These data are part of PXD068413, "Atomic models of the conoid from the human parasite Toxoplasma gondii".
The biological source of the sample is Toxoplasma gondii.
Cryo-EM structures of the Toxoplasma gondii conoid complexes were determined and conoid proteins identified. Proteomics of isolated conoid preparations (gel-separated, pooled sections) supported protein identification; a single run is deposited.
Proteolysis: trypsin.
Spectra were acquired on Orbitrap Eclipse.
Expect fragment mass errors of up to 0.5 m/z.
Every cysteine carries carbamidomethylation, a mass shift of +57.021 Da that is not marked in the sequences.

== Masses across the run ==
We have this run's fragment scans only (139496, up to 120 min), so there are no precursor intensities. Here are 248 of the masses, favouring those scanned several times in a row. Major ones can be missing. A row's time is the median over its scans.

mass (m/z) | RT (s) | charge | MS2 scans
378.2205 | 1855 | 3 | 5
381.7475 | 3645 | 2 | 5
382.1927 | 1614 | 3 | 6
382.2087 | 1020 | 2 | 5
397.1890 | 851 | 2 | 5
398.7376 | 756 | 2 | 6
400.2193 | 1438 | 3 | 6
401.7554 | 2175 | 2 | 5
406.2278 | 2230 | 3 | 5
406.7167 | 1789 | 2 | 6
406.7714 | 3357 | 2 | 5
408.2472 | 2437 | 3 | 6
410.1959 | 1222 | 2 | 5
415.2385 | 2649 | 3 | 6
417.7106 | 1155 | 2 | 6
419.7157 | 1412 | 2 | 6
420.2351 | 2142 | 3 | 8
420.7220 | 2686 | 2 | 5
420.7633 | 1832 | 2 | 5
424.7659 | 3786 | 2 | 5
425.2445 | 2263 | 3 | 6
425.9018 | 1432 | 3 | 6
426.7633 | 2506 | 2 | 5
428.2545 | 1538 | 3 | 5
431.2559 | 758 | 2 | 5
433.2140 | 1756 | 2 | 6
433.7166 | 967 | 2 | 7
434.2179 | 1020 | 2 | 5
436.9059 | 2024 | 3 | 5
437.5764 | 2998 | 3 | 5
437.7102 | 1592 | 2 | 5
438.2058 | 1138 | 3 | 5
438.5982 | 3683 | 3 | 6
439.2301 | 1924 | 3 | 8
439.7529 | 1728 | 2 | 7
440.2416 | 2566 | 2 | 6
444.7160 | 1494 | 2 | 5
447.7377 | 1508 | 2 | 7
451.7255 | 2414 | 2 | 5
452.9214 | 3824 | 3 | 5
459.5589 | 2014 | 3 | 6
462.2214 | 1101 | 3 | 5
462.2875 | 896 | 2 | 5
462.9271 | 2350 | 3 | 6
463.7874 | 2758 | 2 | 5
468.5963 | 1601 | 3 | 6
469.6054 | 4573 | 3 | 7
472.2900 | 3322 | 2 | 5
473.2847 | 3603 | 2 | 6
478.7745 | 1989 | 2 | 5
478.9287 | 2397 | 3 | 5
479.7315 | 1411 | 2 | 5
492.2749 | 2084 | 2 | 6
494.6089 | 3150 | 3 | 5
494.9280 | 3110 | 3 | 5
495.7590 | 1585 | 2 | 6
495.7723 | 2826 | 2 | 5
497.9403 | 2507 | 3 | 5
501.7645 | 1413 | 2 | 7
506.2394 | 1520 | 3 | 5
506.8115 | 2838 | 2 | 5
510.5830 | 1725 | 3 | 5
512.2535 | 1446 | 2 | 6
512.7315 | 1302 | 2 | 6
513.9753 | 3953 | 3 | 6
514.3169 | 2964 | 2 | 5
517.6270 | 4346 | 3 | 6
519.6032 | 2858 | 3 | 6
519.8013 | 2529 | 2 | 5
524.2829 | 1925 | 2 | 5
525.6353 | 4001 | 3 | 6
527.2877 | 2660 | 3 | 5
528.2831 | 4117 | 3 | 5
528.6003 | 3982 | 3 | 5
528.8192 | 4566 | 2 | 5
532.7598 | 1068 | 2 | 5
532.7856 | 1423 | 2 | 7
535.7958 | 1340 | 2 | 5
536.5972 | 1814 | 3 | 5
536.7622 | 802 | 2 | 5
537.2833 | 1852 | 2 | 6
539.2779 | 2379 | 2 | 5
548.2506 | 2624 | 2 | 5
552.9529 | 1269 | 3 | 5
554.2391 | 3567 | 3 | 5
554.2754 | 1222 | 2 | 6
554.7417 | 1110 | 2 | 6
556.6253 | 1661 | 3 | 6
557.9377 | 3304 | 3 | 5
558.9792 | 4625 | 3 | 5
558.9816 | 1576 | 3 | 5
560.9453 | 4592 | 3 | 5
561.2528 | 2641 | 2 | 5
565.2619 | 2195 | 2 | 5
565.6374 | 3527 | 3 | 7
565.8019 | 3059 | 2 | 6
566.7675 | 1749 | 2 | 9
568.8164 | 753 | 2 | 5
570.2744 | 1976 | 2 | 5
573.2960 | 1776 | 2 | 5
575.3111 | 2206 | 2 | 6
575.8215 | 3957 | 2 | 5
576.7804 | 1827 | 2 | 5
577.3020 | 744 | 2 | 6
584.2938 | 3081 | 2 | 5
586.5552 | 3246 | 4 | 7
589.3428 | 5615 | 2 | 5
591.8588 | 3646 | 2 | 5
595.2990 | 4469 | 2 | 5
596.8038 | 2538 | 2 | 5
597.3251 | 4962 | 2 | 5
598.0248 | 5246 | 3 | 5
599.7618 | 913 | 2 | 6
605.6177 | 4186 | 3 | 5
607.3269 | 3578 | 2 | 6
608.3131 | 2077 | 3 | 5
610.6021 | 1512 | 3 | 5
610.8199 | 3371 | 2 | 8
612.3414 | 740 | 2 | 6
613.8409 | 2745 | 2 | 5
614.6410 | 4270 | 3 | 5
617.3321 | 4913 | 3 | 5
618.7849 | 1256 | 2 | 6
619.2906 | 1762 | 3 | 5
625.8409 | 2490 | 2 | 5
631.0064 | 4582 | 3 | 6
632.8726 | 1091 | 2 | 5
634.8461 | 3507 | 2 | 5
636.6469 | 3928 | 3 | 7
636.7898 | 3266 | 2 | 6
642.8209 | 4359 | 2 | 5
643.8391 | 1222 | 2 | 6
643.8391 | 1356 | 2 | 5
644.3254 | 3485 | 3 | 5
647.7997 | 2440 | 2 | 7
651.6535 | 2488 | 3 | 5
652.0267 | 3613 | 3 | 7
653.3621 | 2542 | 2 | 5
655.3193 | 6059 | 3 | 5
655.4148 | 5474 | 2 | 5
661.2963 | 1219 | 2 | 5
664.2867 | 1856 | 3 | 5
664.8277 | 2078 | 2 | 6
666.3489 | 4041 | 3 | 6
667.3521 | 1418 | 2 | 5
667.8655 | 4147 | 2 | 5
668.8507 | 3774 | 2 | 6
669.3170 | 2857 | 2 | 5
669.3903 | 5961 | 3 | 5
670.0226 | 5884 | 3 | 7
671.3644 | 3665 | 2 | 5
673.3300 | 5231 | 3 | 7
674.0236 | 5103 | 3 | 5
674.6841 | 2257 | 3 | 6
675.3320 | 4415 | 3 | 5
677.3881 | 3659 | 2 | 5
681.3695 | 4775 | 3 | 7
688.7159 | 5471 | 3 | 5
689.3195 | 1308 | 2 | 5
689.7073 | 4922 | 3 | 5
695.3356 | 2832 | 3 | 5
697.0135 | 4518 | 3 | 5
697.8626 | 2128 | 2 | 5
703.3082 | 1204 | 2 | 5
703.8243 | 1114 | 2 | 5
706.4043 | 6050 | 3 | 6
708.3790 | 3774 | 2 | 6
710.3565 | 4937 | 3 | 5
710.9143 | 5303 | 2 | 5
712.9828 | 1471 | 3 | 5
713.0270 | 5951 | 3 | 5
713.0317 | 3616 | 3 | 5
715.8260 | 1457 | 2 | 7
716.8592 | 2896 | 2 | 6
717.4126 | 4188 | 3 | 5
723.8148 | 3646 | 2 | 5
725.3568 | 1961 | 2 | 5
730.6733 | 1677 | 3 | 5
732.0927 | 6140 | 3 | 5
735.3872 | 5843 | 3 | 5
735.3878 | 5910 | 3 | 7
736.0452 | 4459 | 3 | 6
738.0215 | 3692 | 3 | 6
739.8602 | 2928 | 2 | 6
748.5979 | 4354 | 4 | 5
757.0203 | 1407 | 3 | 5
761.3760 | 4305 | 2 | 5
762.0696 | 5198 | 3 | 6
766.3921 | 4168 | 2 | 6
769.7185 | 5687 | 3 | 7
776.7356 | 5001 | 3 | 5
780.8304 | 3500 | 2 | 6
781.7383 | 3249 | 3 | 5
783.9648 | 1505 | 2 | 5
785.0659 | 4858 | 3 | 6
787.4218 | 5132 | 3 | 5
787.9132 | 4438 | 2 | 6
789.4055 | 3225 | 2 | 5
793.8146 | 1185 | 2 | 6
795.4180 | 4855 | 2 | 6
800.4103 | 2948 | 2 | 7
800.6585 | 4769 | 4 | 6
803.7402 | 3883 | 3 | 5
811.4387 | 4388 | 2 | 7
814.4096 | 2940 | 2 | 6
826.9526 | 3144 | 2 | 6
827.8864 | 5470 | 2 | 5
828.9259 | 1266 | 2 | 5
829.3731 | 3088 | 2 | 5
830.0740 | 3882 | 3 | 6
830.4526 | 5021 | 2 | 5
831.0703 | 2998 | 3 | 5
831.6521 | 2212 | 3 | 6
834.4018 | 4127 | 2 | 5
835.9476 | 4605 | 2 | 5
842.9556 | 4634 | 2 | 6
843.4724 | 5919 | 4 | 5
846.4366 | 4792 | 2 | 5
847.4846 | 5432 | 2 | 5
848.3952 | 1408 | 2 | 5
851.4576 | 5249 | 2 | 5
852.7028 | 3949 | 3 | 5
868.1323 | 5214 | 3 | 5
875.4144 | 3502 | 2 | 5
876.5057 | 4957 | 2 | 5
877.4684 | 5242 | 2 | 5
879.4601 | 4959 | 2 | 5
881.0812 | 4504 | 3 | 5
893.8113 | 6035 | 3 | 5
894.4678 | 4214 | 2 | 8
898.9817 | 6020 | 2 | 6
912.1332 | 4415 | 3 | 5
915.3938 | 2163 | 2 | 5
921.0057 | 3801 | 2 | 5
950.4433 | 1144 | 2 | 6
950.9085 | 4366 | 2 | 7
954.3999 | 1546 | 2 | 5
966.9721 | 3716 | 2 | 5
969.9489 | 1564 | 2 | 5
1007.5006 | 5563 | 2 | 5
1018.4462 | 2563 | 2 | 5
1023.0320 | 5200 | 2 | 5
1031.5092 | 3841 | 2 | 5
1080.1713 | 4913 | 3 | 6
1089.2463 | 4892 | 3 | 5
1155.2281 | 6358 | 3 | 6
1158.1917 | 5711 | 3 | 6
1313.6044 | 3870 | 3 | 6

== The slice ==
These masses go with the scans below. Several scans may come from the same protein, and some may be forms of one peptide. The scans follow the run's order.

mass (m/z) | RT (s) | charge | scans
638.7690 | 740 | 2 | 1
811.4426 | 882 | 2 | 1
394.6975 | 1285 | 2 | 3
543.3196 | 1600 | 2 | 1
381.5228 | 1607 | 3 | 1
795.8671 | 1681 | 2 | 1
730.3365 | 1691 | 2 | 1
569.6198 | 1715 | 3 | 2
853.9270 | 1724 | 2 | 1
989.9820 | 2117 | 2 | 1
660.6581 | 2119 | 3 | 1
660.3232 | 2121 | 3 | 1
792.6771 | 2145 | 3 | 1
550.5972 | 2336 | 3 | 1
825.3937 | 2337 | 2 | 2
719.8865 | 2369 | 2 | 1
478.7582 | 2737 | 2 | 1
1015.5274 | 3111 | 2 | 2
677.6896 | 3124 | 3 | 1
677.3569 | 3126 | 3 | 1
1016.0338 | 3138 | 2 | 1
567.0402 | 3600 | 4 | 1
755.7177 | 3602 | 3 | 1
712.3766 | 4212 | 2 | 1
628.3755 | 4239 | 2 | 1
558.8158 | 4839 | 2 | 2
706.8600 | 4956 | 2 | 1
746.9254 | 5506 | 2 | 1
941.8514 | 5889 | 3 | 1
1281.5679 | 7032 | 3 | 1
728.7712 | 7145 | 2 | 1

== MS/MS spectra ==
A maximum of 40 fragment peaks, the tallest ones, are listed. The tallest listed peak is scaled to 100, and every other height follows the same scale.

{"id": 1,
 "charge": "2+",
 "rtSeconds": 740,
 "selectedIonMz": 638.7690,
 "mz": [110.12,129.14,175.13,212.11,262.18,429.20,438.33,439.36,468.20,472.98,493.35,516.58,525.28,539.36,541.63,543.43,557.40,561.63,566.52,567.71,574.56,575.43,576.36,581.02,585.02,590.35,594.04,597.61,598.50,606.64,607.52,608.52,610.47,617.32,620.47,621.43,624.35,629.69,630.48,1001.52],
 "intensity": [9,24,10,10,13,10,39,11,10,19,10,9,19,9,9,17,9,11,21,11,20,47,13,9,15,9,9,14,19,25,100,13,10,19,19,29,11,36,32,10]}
Annotation: 175.13 y1 +R; 262.18 y2 +S; 624.35 y5 +SCD; 1001.52 y8 +TFE; 629.69 parent-H2O++
Candidate: KM[Oxidation]TFESCDSR, probability 0.99

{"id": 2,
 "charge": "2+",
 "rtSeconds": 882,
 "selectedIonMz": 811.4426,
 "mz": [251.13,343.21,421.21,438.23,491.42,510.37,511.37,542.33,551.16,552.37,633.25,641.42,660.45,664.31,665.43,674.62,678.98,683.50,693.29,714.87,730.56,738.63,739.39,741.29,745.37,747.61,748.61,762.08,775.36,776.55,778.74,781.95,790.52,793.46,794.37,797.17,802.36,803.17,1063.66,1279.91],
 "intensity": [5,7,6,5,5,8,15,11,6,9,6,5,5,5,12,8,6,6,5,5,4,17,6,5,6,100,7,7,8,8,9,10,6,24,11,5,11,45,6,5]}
Annotation: 542.33 y5; 641.42 y6 +V; 1279.91 y11; 343.21 b3 +RGE; 738.63 b13++; 1063.66 b9-NH3; 665.43 b12-H2O++; 802.36 parent-H2O++
Candidate: RGEQRPQEVPAVQK, probability 0.90

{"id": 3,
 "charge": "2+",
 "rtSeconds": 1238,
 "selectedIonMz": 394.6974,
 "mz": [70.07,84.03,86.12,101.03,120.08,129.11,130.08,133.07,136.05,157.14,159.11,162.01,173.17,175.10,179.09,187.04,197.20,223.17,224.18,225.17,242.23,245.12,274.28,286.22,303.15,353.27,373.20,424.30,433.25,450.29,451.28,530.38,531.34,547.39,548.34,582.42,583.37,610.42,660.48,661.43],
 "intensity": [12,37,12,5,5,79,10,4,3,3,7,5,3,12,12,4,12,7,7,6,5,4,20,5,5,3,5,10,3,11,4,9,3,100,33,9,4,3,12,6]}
Annotation: no ion series assigned
Candidate: unidentified

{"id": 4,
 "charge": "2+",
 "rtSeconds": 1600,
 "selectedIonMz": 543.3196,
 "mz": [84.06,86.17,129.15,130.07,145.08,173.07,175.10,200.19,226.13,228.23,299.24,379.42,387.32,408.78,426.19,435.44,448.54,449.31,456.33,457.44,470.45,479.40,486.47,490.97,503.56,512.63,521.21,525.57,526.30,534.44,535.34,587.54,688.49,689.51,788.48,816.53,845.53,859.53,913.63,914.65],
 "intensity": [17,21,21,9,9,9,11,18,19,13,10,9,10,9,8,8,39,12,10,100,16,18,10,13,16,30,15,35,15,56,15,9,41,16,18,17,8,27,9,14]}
Annotation: 175.10 y1 +R; 387.32 y3 +VI; 486.47 y4 +V; 587.54 y5 +T; 688.49 y6 +T; 816.53 y7 +Q; 408.78 y7++; 913.63 y8 +P; 457.44 y8++; 173.07 b2 +TA; 448.54 y8-H2O++; 145.08 a2; 534.44 parent-H2O++; 86.17 imm. L/I; 689.51 y6 isotope
Candidate: TAPQTTVVIR, probability 0.99

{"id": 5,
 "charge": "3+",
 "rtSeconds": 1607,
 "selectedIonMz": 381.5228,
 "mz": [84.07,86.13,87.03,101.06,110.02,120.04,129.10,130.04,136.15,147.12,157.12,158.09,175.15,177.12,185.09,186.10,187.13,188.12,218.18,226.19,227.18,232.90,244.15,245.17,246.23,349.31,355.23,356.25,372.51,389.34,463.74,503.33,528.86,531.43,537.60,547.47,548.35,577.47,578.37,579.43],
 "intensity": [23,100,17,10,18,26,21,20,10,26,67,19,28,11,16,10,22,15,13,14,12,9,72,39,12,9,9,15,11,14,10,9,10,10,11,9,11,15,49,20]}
Annotation: no ion series assigned
Candidate: unassigned

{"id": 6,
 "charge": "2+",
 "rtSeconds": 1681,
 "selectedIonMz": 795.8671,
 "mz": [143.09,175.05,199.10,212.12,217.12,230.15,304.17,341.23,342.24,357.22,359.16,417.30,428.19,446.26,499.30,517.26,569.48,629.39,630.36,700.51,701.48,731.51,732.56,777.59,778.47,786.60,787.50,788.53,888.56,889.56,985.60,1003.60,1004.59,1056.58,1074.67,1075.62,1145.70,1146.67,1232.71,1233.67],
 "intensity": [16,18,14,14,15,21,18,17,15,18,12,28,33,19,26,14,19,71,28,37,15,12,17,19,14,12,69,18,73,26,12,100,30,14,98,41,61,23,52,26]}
Annotation: 304.17 y2 +ER; 417.30 y3 +L; 629.39 y5 +PD; 700.51 y6 +A; 888.56 y8 +TS; 1003.60 y9 +D; 1074.67 y10 +A; 1145.70 y11 +A; 1232.71 y12 +S; 143.09 b2 +AA; 230.15 b3 +S; 359.16 b4 +E; 446.26 b5 +S; 517.26 b6 +A; 985.60 y9-H2O; 1056.58 y10-H2O; 212.12 b3-H2O; 341.23 b4-H2O; 428.19 b5-H2O; 499.30 b6-H2O; 630.36 y5 isotope; 701.48 y6 isotope; 889.56 y8 isotope; 1004.59 y9 isotope; 1075.62 y10 isotope; 1146.67 y11 isotope; 1233.67 y12 isotope
Candidate: AASESAADTSAPDLER, probability 0.99

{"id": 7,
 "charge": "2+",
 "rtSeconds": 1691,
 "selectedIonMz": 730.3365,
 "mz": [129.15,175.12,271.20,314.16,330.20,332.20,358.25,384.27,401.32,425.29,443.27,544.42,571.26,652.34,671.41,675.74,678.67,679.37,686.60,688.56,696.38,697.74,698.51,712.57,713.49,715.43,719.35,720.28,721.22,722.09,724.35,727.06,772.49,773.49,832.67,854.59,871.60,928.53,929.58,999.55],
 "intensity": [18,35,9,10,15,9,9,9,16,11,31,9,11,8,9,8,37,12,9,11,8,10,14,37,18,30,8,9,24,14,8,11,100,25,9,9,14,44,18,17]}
Annotation: 175.12 y1 +R; 715.43 y7; 358.25 y7++; 772.49 y8 +G; 871.60 y9 +V; 928.53 y10 +G; 999.55 y11 +A; 332.20 b3 +ESD; 271.20 y2-NH3; 544.42 y5-NH3; 314.16 b3-H2O; 443.27 b4-H2O; 571.26 b6-H2O; 721.22 parent-H2O++; 773.49 y8 isotope; 929.58 y10 isotope
Candidate: ESDEAGVGPGSEGLR, probability 0.99

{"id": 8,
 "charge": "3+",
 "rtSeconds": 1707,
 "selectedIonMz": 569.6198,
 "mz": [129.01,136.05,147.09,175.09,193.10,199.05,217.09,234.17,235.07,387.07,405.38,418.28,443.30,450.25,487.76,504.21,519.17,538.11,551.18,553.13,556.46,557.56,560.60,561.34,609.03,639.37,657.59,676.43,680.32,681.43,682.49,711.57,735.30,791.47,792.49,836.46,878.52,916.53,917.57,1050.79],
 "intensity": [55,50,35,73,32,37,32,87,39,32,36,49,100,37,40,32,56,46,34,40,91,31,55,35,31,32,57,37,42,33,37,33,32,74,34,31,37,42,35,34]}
Annotation: 147.09 y1 +K; 234.17 y2 +S; 418.28 y4 +AI; 676.43 y6 +EE; 791.47 y7 +D; 878.52 y8 +S; 682.49 y13++; 443.30 b5; 556.46 b6 +L; 657.59 b7 +T; 387.07 b8++ +D; 916.53 b10 +GS; 557.56 b6 isotope; 792.49 y7 isotope
Candidate: KGASVLTDGSDEEAISK, probability 0.99

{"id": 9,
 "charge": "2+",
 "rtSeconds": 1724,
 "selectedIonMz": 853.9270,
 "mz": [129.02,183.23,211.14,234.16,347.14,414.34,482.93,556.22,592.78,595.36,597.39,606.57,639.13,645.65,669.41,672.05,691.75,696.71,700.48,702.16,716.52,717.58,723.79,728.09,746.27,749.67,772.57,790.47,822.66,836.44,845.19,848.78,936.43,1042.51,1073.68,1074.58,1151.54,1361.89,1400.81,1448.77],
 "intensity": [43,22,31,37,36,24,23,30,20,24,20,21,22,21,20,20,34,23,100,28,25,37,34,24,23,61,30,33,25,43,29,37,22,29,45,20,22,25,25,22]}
Annotation: 234.16 y2 +SK; 347.14 y3 +I; 1151.54 y11; 556.22 b6; 772.57 b8 +TD; 129.02 y1-H2O; 845.19 parent-H2O++
Candidate: KGASVLTDGSDEEAISK, probability 0.90

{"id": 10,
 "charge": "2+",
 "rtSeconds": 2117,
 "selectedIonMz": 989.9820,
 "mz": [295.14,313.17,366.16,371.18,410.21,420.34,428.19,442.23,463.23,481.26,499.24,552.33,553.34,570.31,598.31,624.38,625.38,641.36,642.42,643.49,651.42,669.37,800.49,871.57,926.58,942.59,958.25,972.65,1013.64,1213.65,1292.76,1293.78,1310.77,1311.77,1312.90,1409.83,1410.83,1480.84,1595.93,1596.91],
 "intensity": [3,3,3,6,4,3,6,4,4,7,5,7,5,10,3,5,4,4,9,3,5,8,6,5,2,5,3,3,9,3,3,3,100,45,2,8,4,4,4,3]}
Annotation: 642.42 y6; 800.49 y8 +GT; 871.57 y9 +A; 942.59 y10 +A; 1013.64 y11 +A; 1213.65 y13 +AE; 1310.77 y14 +P; 1409.83 y15 +V; 1480.84 y16 +A; 1595.93 y17 +D; 313.17 b4; 499.24 b6 +AD; 570.31 b7 +A; 669.37 b8 +V; 624.38 y6-H2O; 1292.76 y14-H2O; 1293.78 y14-NH3; 295.14 b4-H2O; 366.16 b5-H2O; 481.26 b6-H2O; 552.33 b7-H2O; 651.42 b8-H2O; 641.36 a8; 643.49 y6 isotope; 1311.77 y14 isotope; 1410.83 y15 isotope; 1596.91 y17 isotope
Candidate: AGPSADAVPAEAAAGTPQGNAR, probability 0.99

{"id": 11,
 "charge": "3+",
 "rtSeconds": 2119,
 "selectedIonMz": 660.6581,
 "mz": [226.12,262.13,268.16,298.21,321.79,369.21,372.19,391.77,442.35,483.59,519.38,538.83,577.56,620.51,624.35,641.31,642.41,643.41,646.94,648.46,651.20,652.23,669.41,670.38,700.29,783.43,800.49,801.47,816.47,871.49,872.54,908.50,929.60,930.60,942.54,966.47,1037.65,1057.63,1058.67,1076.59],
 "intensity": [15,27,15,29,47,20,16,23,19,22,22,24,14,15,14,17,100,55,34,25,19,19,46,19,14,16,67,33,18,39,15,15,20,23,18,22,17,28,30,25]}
Annotation: 642.41 y6; 321.79 y6++; 800.49 y8 +GT; 871.49 y9 +A; 942.54 y10 +A; 226.12 b3 +AGP; 966.47 b11; 1037.65 b12 +A; 519.38 b12++; 624.35 y6-H2O; 783.43 y8-NH3; 646.94 y14-H2O++; 669.41 b8 or b16++; 643.41 y6 isotope; 801.47 y8 isotope; 872.54 y9 isotope
Candidate: AGPSADAVPAEAAAGTPQGNAR via the M+1 peak, probability 0.90

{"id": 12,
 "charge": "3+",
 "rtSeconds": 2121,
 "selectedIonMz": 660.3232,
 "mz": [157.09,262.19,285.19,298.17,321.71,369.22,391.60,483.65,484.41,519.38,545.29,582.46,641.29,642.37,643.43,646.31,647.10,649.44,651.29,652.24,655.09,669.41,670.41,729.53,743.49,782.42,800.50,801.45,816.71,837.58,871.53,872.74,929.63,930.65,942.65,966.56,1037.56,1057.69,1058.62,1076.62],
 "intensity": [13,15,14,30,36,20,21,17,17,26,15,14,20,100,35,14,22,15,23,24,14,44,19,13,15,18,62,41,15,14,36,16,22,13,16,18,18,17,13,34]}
The same neutral mass as scan 10, in a different charge state and at about the same time. Recurring here: that scan's y6, y8, y9 and y10.
Annotation: 545.29 y5; 642.37 y6 +P; 321.71 y6++; 743.49 y7 +T; 800.50 y8 +G; 871.53 y9 +A; 942.65 y10 +A; 837.58 b10; 966.56 b11 +E; 1037.56 b12 +A; 519.38 b12++; 647.10 y14-H2O++; 285.19 a4; 669.41 b8 or b16++; 643.43 y6 isotope; 801.45 y8 isotope
Candidate: AGPSADAVPAEAAAGTPQGNAR, probability 0.90

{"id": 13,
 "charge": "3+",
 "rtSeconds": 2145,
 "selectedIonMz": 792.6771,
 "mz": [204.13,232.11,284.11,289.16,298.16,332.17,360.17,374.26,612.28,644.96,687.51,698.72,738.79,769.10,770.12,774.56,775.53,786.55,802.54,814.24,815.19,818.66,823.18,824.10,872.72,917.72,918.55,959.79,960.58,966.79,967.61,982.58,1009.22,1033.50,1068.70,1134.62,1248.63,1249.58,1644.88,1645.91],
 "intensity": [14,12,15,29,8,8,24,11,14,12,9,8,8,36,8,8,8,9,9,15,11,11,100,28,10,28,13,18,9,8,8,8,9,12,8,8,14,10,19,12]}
Annotation: 374.26 y4; 1033.50 y9; 1134.62 y10 +T; 1248.63 y11 +N; 738.79 y13++ +DI; 774.56 y14++ +A; 1644.88 y15 +P; 823.18 y15++; 872.72 y16++ +V; 959.79 y18++ +SS; 1009.22 y19++ +V; 232.11 b2 +CA; 289.16 b3 +G; 360.17 b4 +A; 204.13 a2; 332.17 a4; 1249.58 y11 isotope; 1645.91 y15 isotope
Candidate: CAGAVSSVPADINTSCCHDAGAR, probability 0.99

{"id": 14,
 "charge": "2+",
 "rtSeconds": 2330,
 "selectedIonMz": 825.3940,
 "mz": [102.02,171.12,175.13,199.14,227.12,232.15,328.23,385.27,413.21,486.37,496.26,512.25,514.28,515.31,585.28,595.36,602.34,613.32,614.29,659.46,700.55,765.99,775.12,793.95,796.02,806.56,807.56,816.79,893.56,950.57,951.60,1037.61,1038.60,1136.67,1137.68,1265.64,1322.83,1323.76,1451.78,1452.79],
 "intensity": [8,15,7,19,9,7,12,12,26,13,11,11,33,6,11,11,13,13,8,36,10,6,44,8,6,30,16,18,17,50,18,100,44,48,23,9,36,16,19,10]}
Annotation: 175.13 y1 +R; 232.15 y2 +G; 602.34 y6; 659.46 y7 +G; 806.56 y8 +F; 893.56 y9 +S; 950.57 y10 +G; 1037.61 y11 +S; 1136.67 y12 +V; 1265.64 y13 +E; 1322.83 y14 +G; 1451.78 y15 +E; 775.12 y16++ +P; 199.14 b2 +TP; 328.23 b3 +E; 385.27 b4 +G; 514.28 b5 +E; 613.32 b6 +V; 700.55 b7 +S; 765.99 y16-H2O++; 496.26 b5-H2O; 595.36 b6-H2O; 171.12 a2; 486.37 a5; 585.28 a6; 816.79 parent-H2O++; 515.31 b5 isotope; 807.56 y8 isotope; 951.60 y10 isotope; 1038.60 y11 isotope; 1137.68 y12 isotope; 1323.76 y14 isotope; 1452.79 y15 isotope
Candidate: TPEGEVSGSFGPTTAGR, probability 0.99

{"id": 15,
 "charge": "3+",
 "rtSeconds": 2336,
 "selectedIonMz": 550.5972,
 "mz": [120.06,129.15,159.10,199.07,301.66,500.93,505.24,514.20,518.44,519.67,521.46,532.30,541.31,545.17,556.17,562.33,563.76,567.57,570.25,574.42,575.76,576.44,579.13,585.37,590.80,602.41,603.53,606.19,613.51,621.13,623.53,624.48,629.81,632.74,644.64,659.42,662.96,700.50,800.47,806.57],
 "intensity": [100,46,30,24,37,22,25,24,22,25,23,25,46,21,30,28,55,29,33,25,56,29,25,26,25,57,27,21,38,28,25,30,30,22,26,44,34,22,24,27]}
The same neutral mass as scan 14, at another charge and at about the same time. Shared peaks include scan 14's b2, b5, b6, b7, y6, y7 and y8.
Annotation: 505.24 y5; 602.41 y6 +P; 659.42 y7 +G; 806.57 y8 +F; 519.67 y11++ +SGS; 199.07 b2 +TP; 514.20 b5 +EGE; 613.51 b6 +V; 700.50 b7 +S; 585.37 y6-NH3 or a6; 120.06 imm. F; 603.53 y6 isotope
Candidate: TPEGEVSGSFGPTTAGR, probability 0.99

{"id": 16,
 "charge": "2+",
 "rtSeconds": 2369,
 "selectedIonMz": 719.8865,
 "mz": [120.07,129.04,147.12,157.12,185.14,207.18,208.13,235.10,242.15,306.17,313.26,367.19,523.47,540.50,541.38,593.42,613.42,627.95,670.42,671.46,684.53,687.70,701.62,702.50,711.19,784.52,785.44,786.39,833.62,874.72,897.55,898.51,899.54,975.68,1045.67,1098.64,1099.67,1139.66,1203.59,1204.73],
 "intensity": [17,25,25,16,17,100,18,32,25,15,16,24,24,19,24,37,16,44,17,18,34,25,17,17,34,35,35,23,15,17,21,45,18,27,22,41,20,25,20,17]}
Annotation: 613.42 y5; 684.53 y6 +A; 1098.64 y10; 627.95 y12++ +GV; 185.14 b2 +AL; 242.15 b3 +G; 313.26 a4; 157.12 a2 or y1-H2O; 711.19 parent-H2O++; 1099.67 y10 isotope
Candidate: ALGVGEEVAHTSLR, probability 0.90

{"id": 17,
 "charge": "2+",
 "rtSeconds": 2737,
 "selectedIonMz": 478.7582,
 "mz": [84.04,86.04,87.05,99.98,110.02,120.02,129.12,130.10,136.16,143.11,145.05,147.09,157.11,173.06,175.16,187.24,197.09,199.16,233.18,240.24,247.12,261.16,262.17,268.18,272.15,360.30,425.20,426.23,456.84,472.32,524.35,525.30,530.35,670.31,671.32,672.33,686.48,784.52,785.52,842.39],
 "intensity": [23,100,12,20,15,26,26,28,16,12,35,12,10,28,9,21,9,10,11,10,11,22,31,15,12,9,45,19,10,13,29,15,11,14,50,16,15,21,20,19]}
Annotation: 147.09 y1 +K; 262.17 y2 +D; 425.20 y3 +Y; 524.35 y4 +V; 671.32 y5 +F; 784.52 y6 +L; 173.06 b2 +AT; 129.12 y1-H2O; 130.10 y1-NH3; 268.18 b3-H2O; 145.05 a2; 86.04 imm. L/I; 120.02 imm. F; 136.16 imm. Y; 672.33 y5 isotope
Candidate: ATLFVYDK, probability 0.99

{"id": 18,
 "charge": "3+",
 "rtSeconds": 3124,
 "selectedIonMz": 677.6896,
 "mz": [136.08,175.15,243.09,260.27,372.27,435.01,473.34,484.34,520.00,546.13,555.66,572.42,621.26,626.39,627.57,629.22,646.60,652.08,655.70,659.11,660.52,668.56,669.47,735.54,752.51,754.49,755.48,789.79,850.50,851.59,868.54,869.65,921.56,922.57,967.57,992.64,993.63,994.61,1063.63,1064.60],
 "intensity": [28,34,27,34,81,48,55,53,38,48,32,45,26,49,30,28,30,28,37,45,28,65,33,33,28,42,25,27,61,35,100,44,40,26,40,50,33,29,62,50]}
Annotation: 372.27 y3 +PQK; 473.34 y4 +T; 572.42 y5 +V; 735.54 y6 +Y; 850.50 y7 +D; 921.56 y8 +A; 992.64 y9 +A; 1063.63 y10 +A; 626.39 b6; 754.49 b7 +Q; 868.54 b8 +N; 435.01 b8++; 967.57 b9 +V; 484.34 b9++; 520.00 b10++ +A; 555.66 b11++ +A; 136.08 imm. Y; 755.48 b7 isotope; 851.59 y7 isotope; 869.65 b8 isotope; 922.57 y8 isotope; 993.63 y9 isotope; 1064.60 y10 isotope
Candidate: KGETPLQNVAAADYVTPQK via the M+1 peak, probability 0.99

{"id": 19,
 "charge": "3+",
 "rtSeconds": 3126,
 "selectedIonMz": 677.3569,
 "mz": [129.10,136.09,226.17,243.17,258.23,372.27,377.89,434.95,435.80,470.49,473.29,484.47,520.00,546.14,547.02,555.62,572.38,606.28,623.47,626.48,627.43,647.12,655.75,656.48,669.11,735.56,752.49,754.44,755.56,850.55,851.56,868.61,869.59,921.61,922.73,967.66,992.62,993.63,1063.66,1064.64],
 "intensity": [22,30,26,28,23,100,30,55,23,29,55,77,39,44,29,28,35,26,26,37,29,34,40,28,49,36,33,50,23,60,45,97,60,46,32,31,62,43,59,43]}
Annotation: 372.27 y3 +PQK; 473.29 y4 +T; 572.38 y5 +V; 735.56 y6 +Y; 850.55 y7 +D; 921.61 y8 +A; 992.62 y9 +A; 1063.66 y10 +A; 626.48 b6; 754.44 b7 +Q; 377.89 b7++; 868.61 b8 +N; 434.95 b8++; 967.66 b9 +V; 484.47 b9++; 520.00 b10++ +A; 555.62 b11++ +A; 258.23 y2-NH3; 136.09 imm. Y; 755.56 b7 isotope; 869.59 b8 isotope; 922.73 y8 isotope; 993.63 y9 isotope; 1064.64 y10 isotope
Candidate: KGETPLQNVAAADYVTPQK, probability 0.99

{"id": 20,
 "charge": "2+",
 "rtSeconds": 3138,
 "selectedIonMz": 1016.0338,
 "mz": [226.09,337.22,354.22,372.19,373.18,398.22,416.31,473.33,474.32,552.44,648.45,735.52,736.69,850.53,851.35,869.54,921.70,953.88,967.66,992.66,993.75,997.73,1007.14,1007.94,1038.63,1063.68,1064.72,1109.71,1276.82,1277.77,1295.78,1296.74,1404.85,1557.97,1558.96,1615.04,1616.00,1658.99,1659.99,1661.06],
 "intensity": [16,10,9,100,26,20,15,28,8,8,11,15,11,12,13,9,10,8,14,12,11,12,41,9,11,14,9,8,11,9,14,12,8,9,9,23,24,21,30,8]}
Annotation: 372.19 y3 +PQK; 473.33 y4 +T; 735.52 y6 +YV; 921.70 y8 +AD; 992.66 y9 +A; 1063.68 y10 +A; 1276.82 y12 +NV; 1404.85 y13 +Q; 1615.04 y15 +PL; 416.31 b4; 967.66 b9; 1038.63 b10 +A; 1109.71 b11 +A; 1295.78 b13 +AD; 648.45 b13++; 1557.97 b15 +YV; 1658.99 b16 +T; 398.22 b4-H2O; 850.53 y7 or b8-H2O; 373.18 y3 isotope; 474.32 y4 isotope; 1064.72 y10 isotope; 1296.74 b13 isotope; 1558.96 b15 isotope; 1616.00 y15 isotope
Candidate: KGETPLQNVAAADYVTPQK via the M+1 peak, probability 0.99

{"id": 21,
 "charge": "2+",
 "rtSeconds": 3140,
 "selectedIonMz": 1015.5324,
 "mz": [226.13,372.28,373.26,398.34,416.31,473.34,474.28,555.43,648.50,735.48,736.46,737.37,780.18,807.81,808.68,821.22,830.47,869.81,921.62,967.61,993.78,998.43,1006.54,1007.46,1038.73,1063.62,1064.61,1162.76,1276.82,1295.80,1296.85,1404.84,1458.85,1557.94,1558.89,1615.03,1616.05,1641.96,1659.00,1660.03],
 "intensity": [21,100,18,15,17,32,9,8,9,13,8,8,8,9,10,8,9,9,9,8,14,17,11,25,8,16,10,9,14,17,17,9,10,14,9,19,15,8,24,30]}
The same neutral mass as scan 19, at another charge and at about the same time. Shared peaks include scan 19's b9, y3, y4, y6, y8 and y10.
Annotation: 372.28 y3 +PQK; 473.34 y4 +T; 735.48 y6 +YV; 921.62 y8 +AD; 1063.62 y10 +AA; 1162.76 y11 +V; 1276.82 y12 +N; 1404.84 y13 +Q; 1615.03 y15 +PL; 416.31 b4; 967.61 b9; 1038.73 b10 +A; 1295.80 b13 +AAD; 648.50 b13++; 1458.85 b14 +Y; 1557.94 b15 +V; 1659.00 b16 +T; 398.34 b4-H2O; 737.37 b7-NH3; 1641.96 b16-NH3; 821.22 b16-H2O++; 1006.54 parent-H2O++; 1007.46 parent-NH3++; 373.26 y3 isotope; 474.28 y4 isotope; 1064.61 y10 isotope; 1296.85 b13 isotope; 1558.89 b15 isotope; 1616.05 y15 isotope; 1660.03 b16 isotope
Candidate: KGETPLQNVAAADYVTPQK, probability 0.99

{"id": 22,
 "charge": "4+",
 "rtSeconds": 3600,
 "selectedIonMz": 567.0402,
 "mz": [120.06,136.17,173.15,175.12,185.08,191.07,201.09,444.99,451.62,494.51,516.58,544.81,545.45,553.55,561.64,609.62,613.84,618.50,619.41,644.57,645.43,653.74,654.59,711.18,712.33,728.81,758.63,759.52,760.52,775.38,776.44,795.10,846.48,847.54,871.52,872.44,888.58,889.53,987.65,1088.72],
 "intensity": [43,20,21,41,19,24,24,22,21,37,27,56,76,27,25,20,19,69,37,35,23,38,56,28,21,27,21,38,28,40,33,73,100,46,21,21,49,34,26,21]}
Annotation: 175.12 y1 +R; 644.57 y5; 759.52 y6 +D; 888.58 y7 +E; 444.99 y7++; 987.65 y8 +V; 494.51 y8++; 1088.72 y9 +T; 544.81 y9++; 618.50 y10++ +F; 653.74 y11++ +A; 775.38 b7; 846.48 b8 +A; 871.52 y7-NH3; 609.62 y10-H2O++; 120.06 imm. F; 847.54 b8 isotope; 889.53 y7 isotope
Candidate: SRGETEDALAFTVEDEKVIR, probability 0.99

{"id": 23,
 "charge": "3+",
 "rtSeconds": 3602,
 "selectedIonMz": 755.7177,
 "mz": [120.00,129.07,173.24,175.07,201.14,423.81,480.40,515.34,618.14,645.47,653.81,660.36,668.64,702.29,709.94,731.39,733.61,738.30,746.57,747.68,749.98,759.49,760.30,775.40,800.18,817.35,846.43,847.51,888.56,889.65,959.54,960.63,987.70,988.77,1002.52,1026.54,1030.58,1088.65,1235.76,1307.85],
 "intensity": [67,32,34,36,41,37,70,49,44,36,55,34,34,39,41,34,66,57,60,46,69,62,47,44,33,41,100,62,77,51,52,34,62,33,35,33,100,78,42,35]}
The same neutral mass as scan 22, in a different charge state and at about the same time. The peaks in common include that scan's b7, b8, y1, y6, y7, y8, y9 and y11++.
Annotation: 175.07 y1 +R; 515.34 y4 +KVI; 759.49 y6 +DE; 888.56 y7 +E; 987.70 y8 +V; 1088.65 y9 +T; 1235.76 y10 +F; 653.81 y11++ +A; 660.36 b6; 775.40 b7 +D; 846.43 b8 +A; 423.81 b8++; 959.54 b9 +L; 480.40 b9++; 1030.58 b10 +A; 749.98 parent-H2O+++; 120.00 imm. F; 847.51 b8 isotope; 889.65 y7 isotope; 960.63 b9 isotope; 988.77 y8 isotope
Candidate: SRGETEDALAFTVEDEKVIR, probability 0.99

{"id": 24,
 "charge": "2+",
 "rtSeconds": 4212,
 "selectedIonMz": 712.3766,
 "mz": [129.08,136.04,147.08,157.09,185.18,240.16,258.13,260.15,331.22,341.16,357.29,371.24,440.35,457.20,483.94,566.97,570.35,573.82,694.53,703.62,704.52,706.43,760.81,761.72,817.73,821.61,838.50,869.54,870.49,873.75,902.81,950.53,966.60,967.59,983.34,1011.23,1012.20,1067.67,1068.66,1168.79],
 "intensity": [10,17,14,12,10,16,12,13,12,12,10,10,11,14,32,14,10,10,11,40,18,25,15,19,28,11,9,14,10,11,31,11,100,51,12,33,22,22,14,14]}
Annotation: 147.08 y1 +K; 869.54 y7; 966.60 y8 +P; 483.94 y8++; 1067.67 y9 +T; 1168.79 y10 +T; 157.09 b2 +VG; 357.29 b4 +VT; 440.35 b5-H2O; 129.08 a2 or y1-H2O; 703.62 parent-H2O++; 136.04 imm. Y; 967.59 y8 isotope; 1068.66 y9 isotope
Candidate: VGVTTPPFDIYSK, probability 0.99

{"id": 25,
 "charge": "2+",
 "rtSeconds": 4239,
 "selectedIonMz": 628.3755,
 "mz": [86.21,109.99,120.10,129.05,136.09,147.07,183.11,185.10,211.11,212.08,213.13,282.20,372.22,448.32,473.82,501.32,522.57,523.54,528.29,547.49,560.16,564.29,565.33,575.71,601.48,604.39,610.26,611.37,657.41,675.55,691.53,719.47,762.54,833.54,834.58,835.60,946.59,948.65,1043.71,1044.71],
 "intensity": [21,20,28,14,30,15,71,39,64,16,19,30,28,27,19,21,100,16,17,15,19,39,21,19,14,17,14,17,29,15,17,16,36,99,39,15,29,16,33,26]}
Annotation: 147.07 y1 +K; 448.32 y4 +GPF; 547.49 y5 +V; 604.39 y6 +G; 675.55 y7 +A; 762.54 y8 +S; 833.54 y9 +A; 946.59 y10 +L; 473.82 y10++; 1043.71 y11 +P; 522.57 y11++; 213.13 b2 +LV; 657.41 y7-H2O; 691.53 b8-H2O; 185.10 a2; 282.20 a3; 120.10 imm. F; 834.58 y9 isotope; 1044.71 y11 isotope
Candidate: LVPLASAGVGPFK, probability 0.99

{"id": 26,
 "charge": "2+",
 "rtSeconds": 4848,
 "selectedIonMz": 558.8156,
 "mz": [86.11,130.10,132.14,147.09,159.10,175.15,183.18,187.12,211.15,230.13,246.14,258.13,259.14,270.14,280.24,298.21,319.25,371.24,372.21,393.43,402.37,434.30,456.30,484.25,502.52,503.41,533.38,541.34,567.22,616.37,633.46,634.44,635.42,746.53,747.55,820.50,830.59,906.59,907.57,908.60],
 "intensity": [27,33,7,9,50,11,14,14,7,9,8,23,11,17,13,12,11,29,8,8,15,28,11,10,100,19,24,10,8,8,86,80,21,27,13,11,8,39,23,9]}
Annotation: 175.15 y1 +R; 633.46 y5; 746.53 y6 +L; 906.59 y7 +C; 502.52 y8++ +P; 211.15 b2 +LP; 371.24 b3 +C; 484.25 b4 +L; 258.13 y2-H2O; 616.37 y5-NH3; 183.18 a2; 456.30 a4; 372.21 b3 isotope; 747.55 y6 isotope; 907.57 y7 isotope
Candidate: LPCLPLFTR, probability 0.90

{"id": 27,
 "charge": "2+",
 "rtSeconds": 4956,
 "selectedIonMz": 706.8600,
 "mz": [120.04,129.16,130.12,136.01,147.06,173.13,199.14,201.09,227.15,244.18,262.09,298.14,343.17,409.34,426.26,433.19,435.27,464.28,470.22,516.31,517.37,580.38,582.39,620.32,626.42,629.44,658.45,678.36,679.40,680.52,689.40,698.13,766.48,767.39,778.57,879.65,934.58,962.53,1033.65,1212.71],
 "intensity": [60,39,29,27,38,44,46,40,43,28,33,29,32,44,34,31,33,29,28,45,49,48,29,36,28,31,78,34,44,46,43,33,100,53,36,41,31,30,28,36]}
Annotation: 147.06 y1 +K; 262.09 y2 +D; 409.34 y3 +F; 766.48 y6 +PFL; 879.65 y7 +L; 1212.71 y10 +DAM[Oxidation]; 201.09 b2 +VT; 129.16 y1-H2O; 244.18 y2-H2O; 298.14 b3-H2O; 516.31 b5-H2O; 173.13 a2; 698.13 parent-H2O++; 120.04 imm. F; 767.39 y6 isotope
Candidate: VTDAM[Oxidation]LPFLFDK, probability 0.99

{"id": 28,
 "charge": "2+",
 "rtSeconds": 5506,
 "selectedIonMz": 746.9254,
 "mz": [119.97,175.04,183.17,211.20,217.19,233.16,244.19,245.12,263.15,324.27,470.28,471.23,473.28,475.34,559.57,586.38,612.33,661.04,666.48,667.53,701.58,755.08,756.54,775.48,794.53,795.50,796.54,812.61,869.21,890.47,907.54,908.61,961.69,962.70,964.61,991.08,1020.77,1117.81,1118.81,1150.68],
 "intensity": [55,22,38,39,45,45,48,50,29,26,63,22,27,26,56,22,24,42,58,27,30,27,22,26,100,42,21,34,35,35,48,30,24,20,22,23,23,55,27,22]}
Annotation: 244.19 y2 +PK; 470.28 y4 +PE; 666.48 y6 +PV; 794.53 y8 +GA; 907.54 y9 +L; 1020.77 y10 +L; 1117.81 y11 +P; 559.57 y11++; 263.15 b2 +FD; 473.28 b4 +LP; 586.38 b5 +L; 756.54 b7 +LG; 245.12 b2-H2O; 471.23 y4 isotope; 667.53 y6 isotope; 795.50 y8 isotope; 908.61 y9 isotope; 1118.81 y11 isotope
Candidate: FDLPLLGAPVPEPK, probability 0.99

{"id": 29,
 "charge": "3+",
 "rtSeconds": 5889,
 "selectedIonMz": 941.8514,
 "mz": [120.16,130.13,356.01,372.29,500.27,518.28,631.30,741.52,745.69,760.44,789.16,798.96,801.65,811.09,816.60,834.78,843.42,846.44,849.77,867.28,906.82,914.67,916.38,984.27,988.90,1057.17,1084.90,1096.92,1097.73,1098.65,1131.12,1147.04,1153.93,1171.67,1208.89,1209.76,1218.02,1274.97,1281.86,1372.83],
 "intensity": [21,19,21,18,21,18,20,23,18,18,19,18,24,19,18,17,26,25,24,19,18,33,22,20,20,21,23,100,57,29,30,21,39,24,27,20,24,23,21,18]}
Annotation: no ion series assigned
Candidate: no confident match

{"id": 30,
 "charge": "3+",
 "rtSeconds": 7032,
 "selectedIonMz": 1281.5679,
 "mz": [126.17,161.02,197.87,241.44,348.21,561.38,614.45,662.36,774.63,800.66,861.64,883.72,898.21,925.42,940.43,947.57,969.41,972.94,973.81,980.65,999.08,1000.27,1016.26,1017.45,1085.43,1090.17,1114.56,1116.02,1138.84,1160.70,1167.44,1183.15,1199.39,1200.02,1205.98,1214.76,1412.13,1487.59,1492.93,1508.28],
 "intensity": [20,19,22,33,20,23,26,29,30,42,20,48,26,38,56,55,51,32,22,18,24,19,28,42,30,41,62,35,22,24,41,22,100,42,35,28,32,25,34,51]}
Annotation: no ion series assigned
Candidate: unknown

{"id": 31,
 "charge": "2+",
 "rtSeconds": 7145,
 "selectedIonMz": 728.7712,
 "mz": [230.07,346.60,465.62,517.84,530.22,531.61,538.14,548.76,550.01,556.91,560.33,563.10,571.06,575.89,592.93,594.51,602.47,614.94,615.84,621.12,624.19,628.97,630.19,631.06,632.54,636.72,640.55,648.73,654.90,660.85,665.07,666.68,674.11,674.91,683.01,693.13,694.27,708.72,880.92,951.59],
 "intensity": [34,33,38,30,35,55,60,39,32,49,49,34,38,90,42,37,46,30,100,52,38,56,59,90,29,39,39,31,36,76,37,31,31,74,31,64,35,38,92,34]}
Annotation: no ion series assigned
Candidate: not identified

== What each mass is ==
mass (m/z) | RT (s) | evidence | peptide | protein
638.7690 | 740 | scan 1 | KM[Oxidation]TFESCDSR | SRS33
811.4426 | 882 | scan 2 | RGEQRPQEVPAVQK | GAF domain-containing protein (S8GIX1)
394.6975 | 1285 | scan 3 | unknown | -
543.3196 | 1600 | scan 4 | TAPQTTVVIR | SRS33
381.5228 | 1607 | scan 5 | unknown | -
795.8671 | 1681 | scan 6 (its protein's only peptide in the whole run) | AASESAADTSAPDLER | Uncharacterized protein (A0A125YQP5) (rests on one peptide)
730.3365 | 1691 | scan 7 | ESDEAGVGPGSEGLR | Zinc finger, C3HC4 type (RING finger) domain-containing protein (S8F2V3)
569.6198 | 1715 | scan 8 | KGASVLTDGSDEEAISK | Fumarate hydratase (S8EVV6)
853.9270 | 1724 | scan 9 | KGASVLTDGSDEEAISK | Fumarate hydratase (S8EVV6)
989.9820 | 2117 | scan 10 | AGPSADAVPAEAAAGTPQGNAR | GAF domain-containing protein (S8GIX1)
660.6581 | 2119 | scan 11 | AGPSADAVPAEAAAGTPQGNAR via the M+1 peak | GAF domain-containing protein (S8GIX1)
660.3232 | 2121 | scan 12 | AGPSADAVPAEAAAGTPQGNAR | GAF domain-containing protein (S8GIX1)
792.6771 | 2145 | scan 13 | CAGAVSSVPADINTSCCHDAGAR | SRS33
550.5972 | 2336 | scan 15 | TPEGEVSGSFGPTTAGR | Fumarate hydratase (S8EVV6)
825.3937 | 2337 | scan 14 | TPEGEVSGSFGPTTAGR | Fumarate hydratase (S8EVV6)
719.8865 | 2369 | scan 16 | ALGVGEEVAHTSLR | cysteine desulfurase (A0A125YX27)
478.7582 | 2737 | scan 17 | ATLFVYDK | GAF domain-containing protein (S8GIX1)
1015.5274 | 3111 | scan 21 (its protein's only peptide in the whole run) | KGETPLQNVAAADYVTPQK | Cytochrome c oxidase polypeptide II (A0A125YMT5) (rests on one peptide)
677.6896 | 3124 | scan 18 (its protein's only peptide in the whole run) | KGETPLQNVAAADYVTPQK via the M+1 peak | Cytochrome c oxidase polypeptide II (A0A125YMT5) (rests on one peptide)
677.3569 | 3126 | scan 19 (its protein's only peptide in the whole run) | KGETPLQNVAAADYVTPQK | Cytochrome c oxidase polypeptide II (A0A125YMT5) (rests on one peptide)
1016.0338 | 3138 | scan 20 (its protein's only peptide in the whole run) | KGETPLQNVAAADYVTPQK via the M+1 peak | Cytochrome c oxidase polypeptide II (A0A125YMT5) (rests on one peptide)
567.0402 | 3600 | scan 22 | SRGETEDALAFTVEDEKVIR | GAF domain-containing protein (S8GIX1)
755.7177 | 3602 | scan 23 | SRGETEDALAFTVEDEKVIR | GAF domain-containing protein (S8GIX1)
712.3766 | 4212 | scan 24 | VGVTTPPFDIYSK | GAF domain-containing protein (S8GIX1)
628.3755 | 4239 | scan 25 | LVPLASAGVGPFK | Uncharacterized protein (A0A125YYZ8)
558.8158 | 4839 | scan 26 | LPCLPLFTR | Bacterial surface antigen (D15) domain-containing protein (A0A7J6K682)
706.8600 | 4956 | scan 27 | VTDAM[Oxidation]LPFLFDK | cysteine desulfurase (A0A125YX27)
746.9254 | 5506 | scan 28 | FDLPLLGAPVPEPK | GAF domain-containing protein (S8GIX1)
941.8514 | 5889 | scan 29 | unknown | -
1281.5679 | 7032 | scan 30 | unknown | -
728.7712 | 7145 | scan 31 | unknown | -

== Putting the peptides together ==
- Scans 1, 4 and 13: 3 peptides of SAG-related sequence SRS33 (SRS33, A0A125YFH2). These scans cover residues 117-126, 144-166 and 231-240 of its 293 residues.
- Scans 2, 10, 11, 12, 17, 22, 23, 24 and 28: 6 peptides of GAF domain-containing protein (TGME49_270800, S8GIX1). These scans cover residues 344-356, 422-429, 540-553, 557-576, 616-637 and 745-758 of its 783 residues.
- Scans 8, 9, 14 and 15: 2 peptides of Fumarate hydratase (TGME49_267330, S8EVV6). These scans cover residues 347-363 and 663-679 of its 776 residues.
- Scans 16 and 27: 2 peptides of cysteine desulfurase (TGME49_211090, A0A125YX27). These scans cover residues 205-216 and 558-571 of its 632 residues.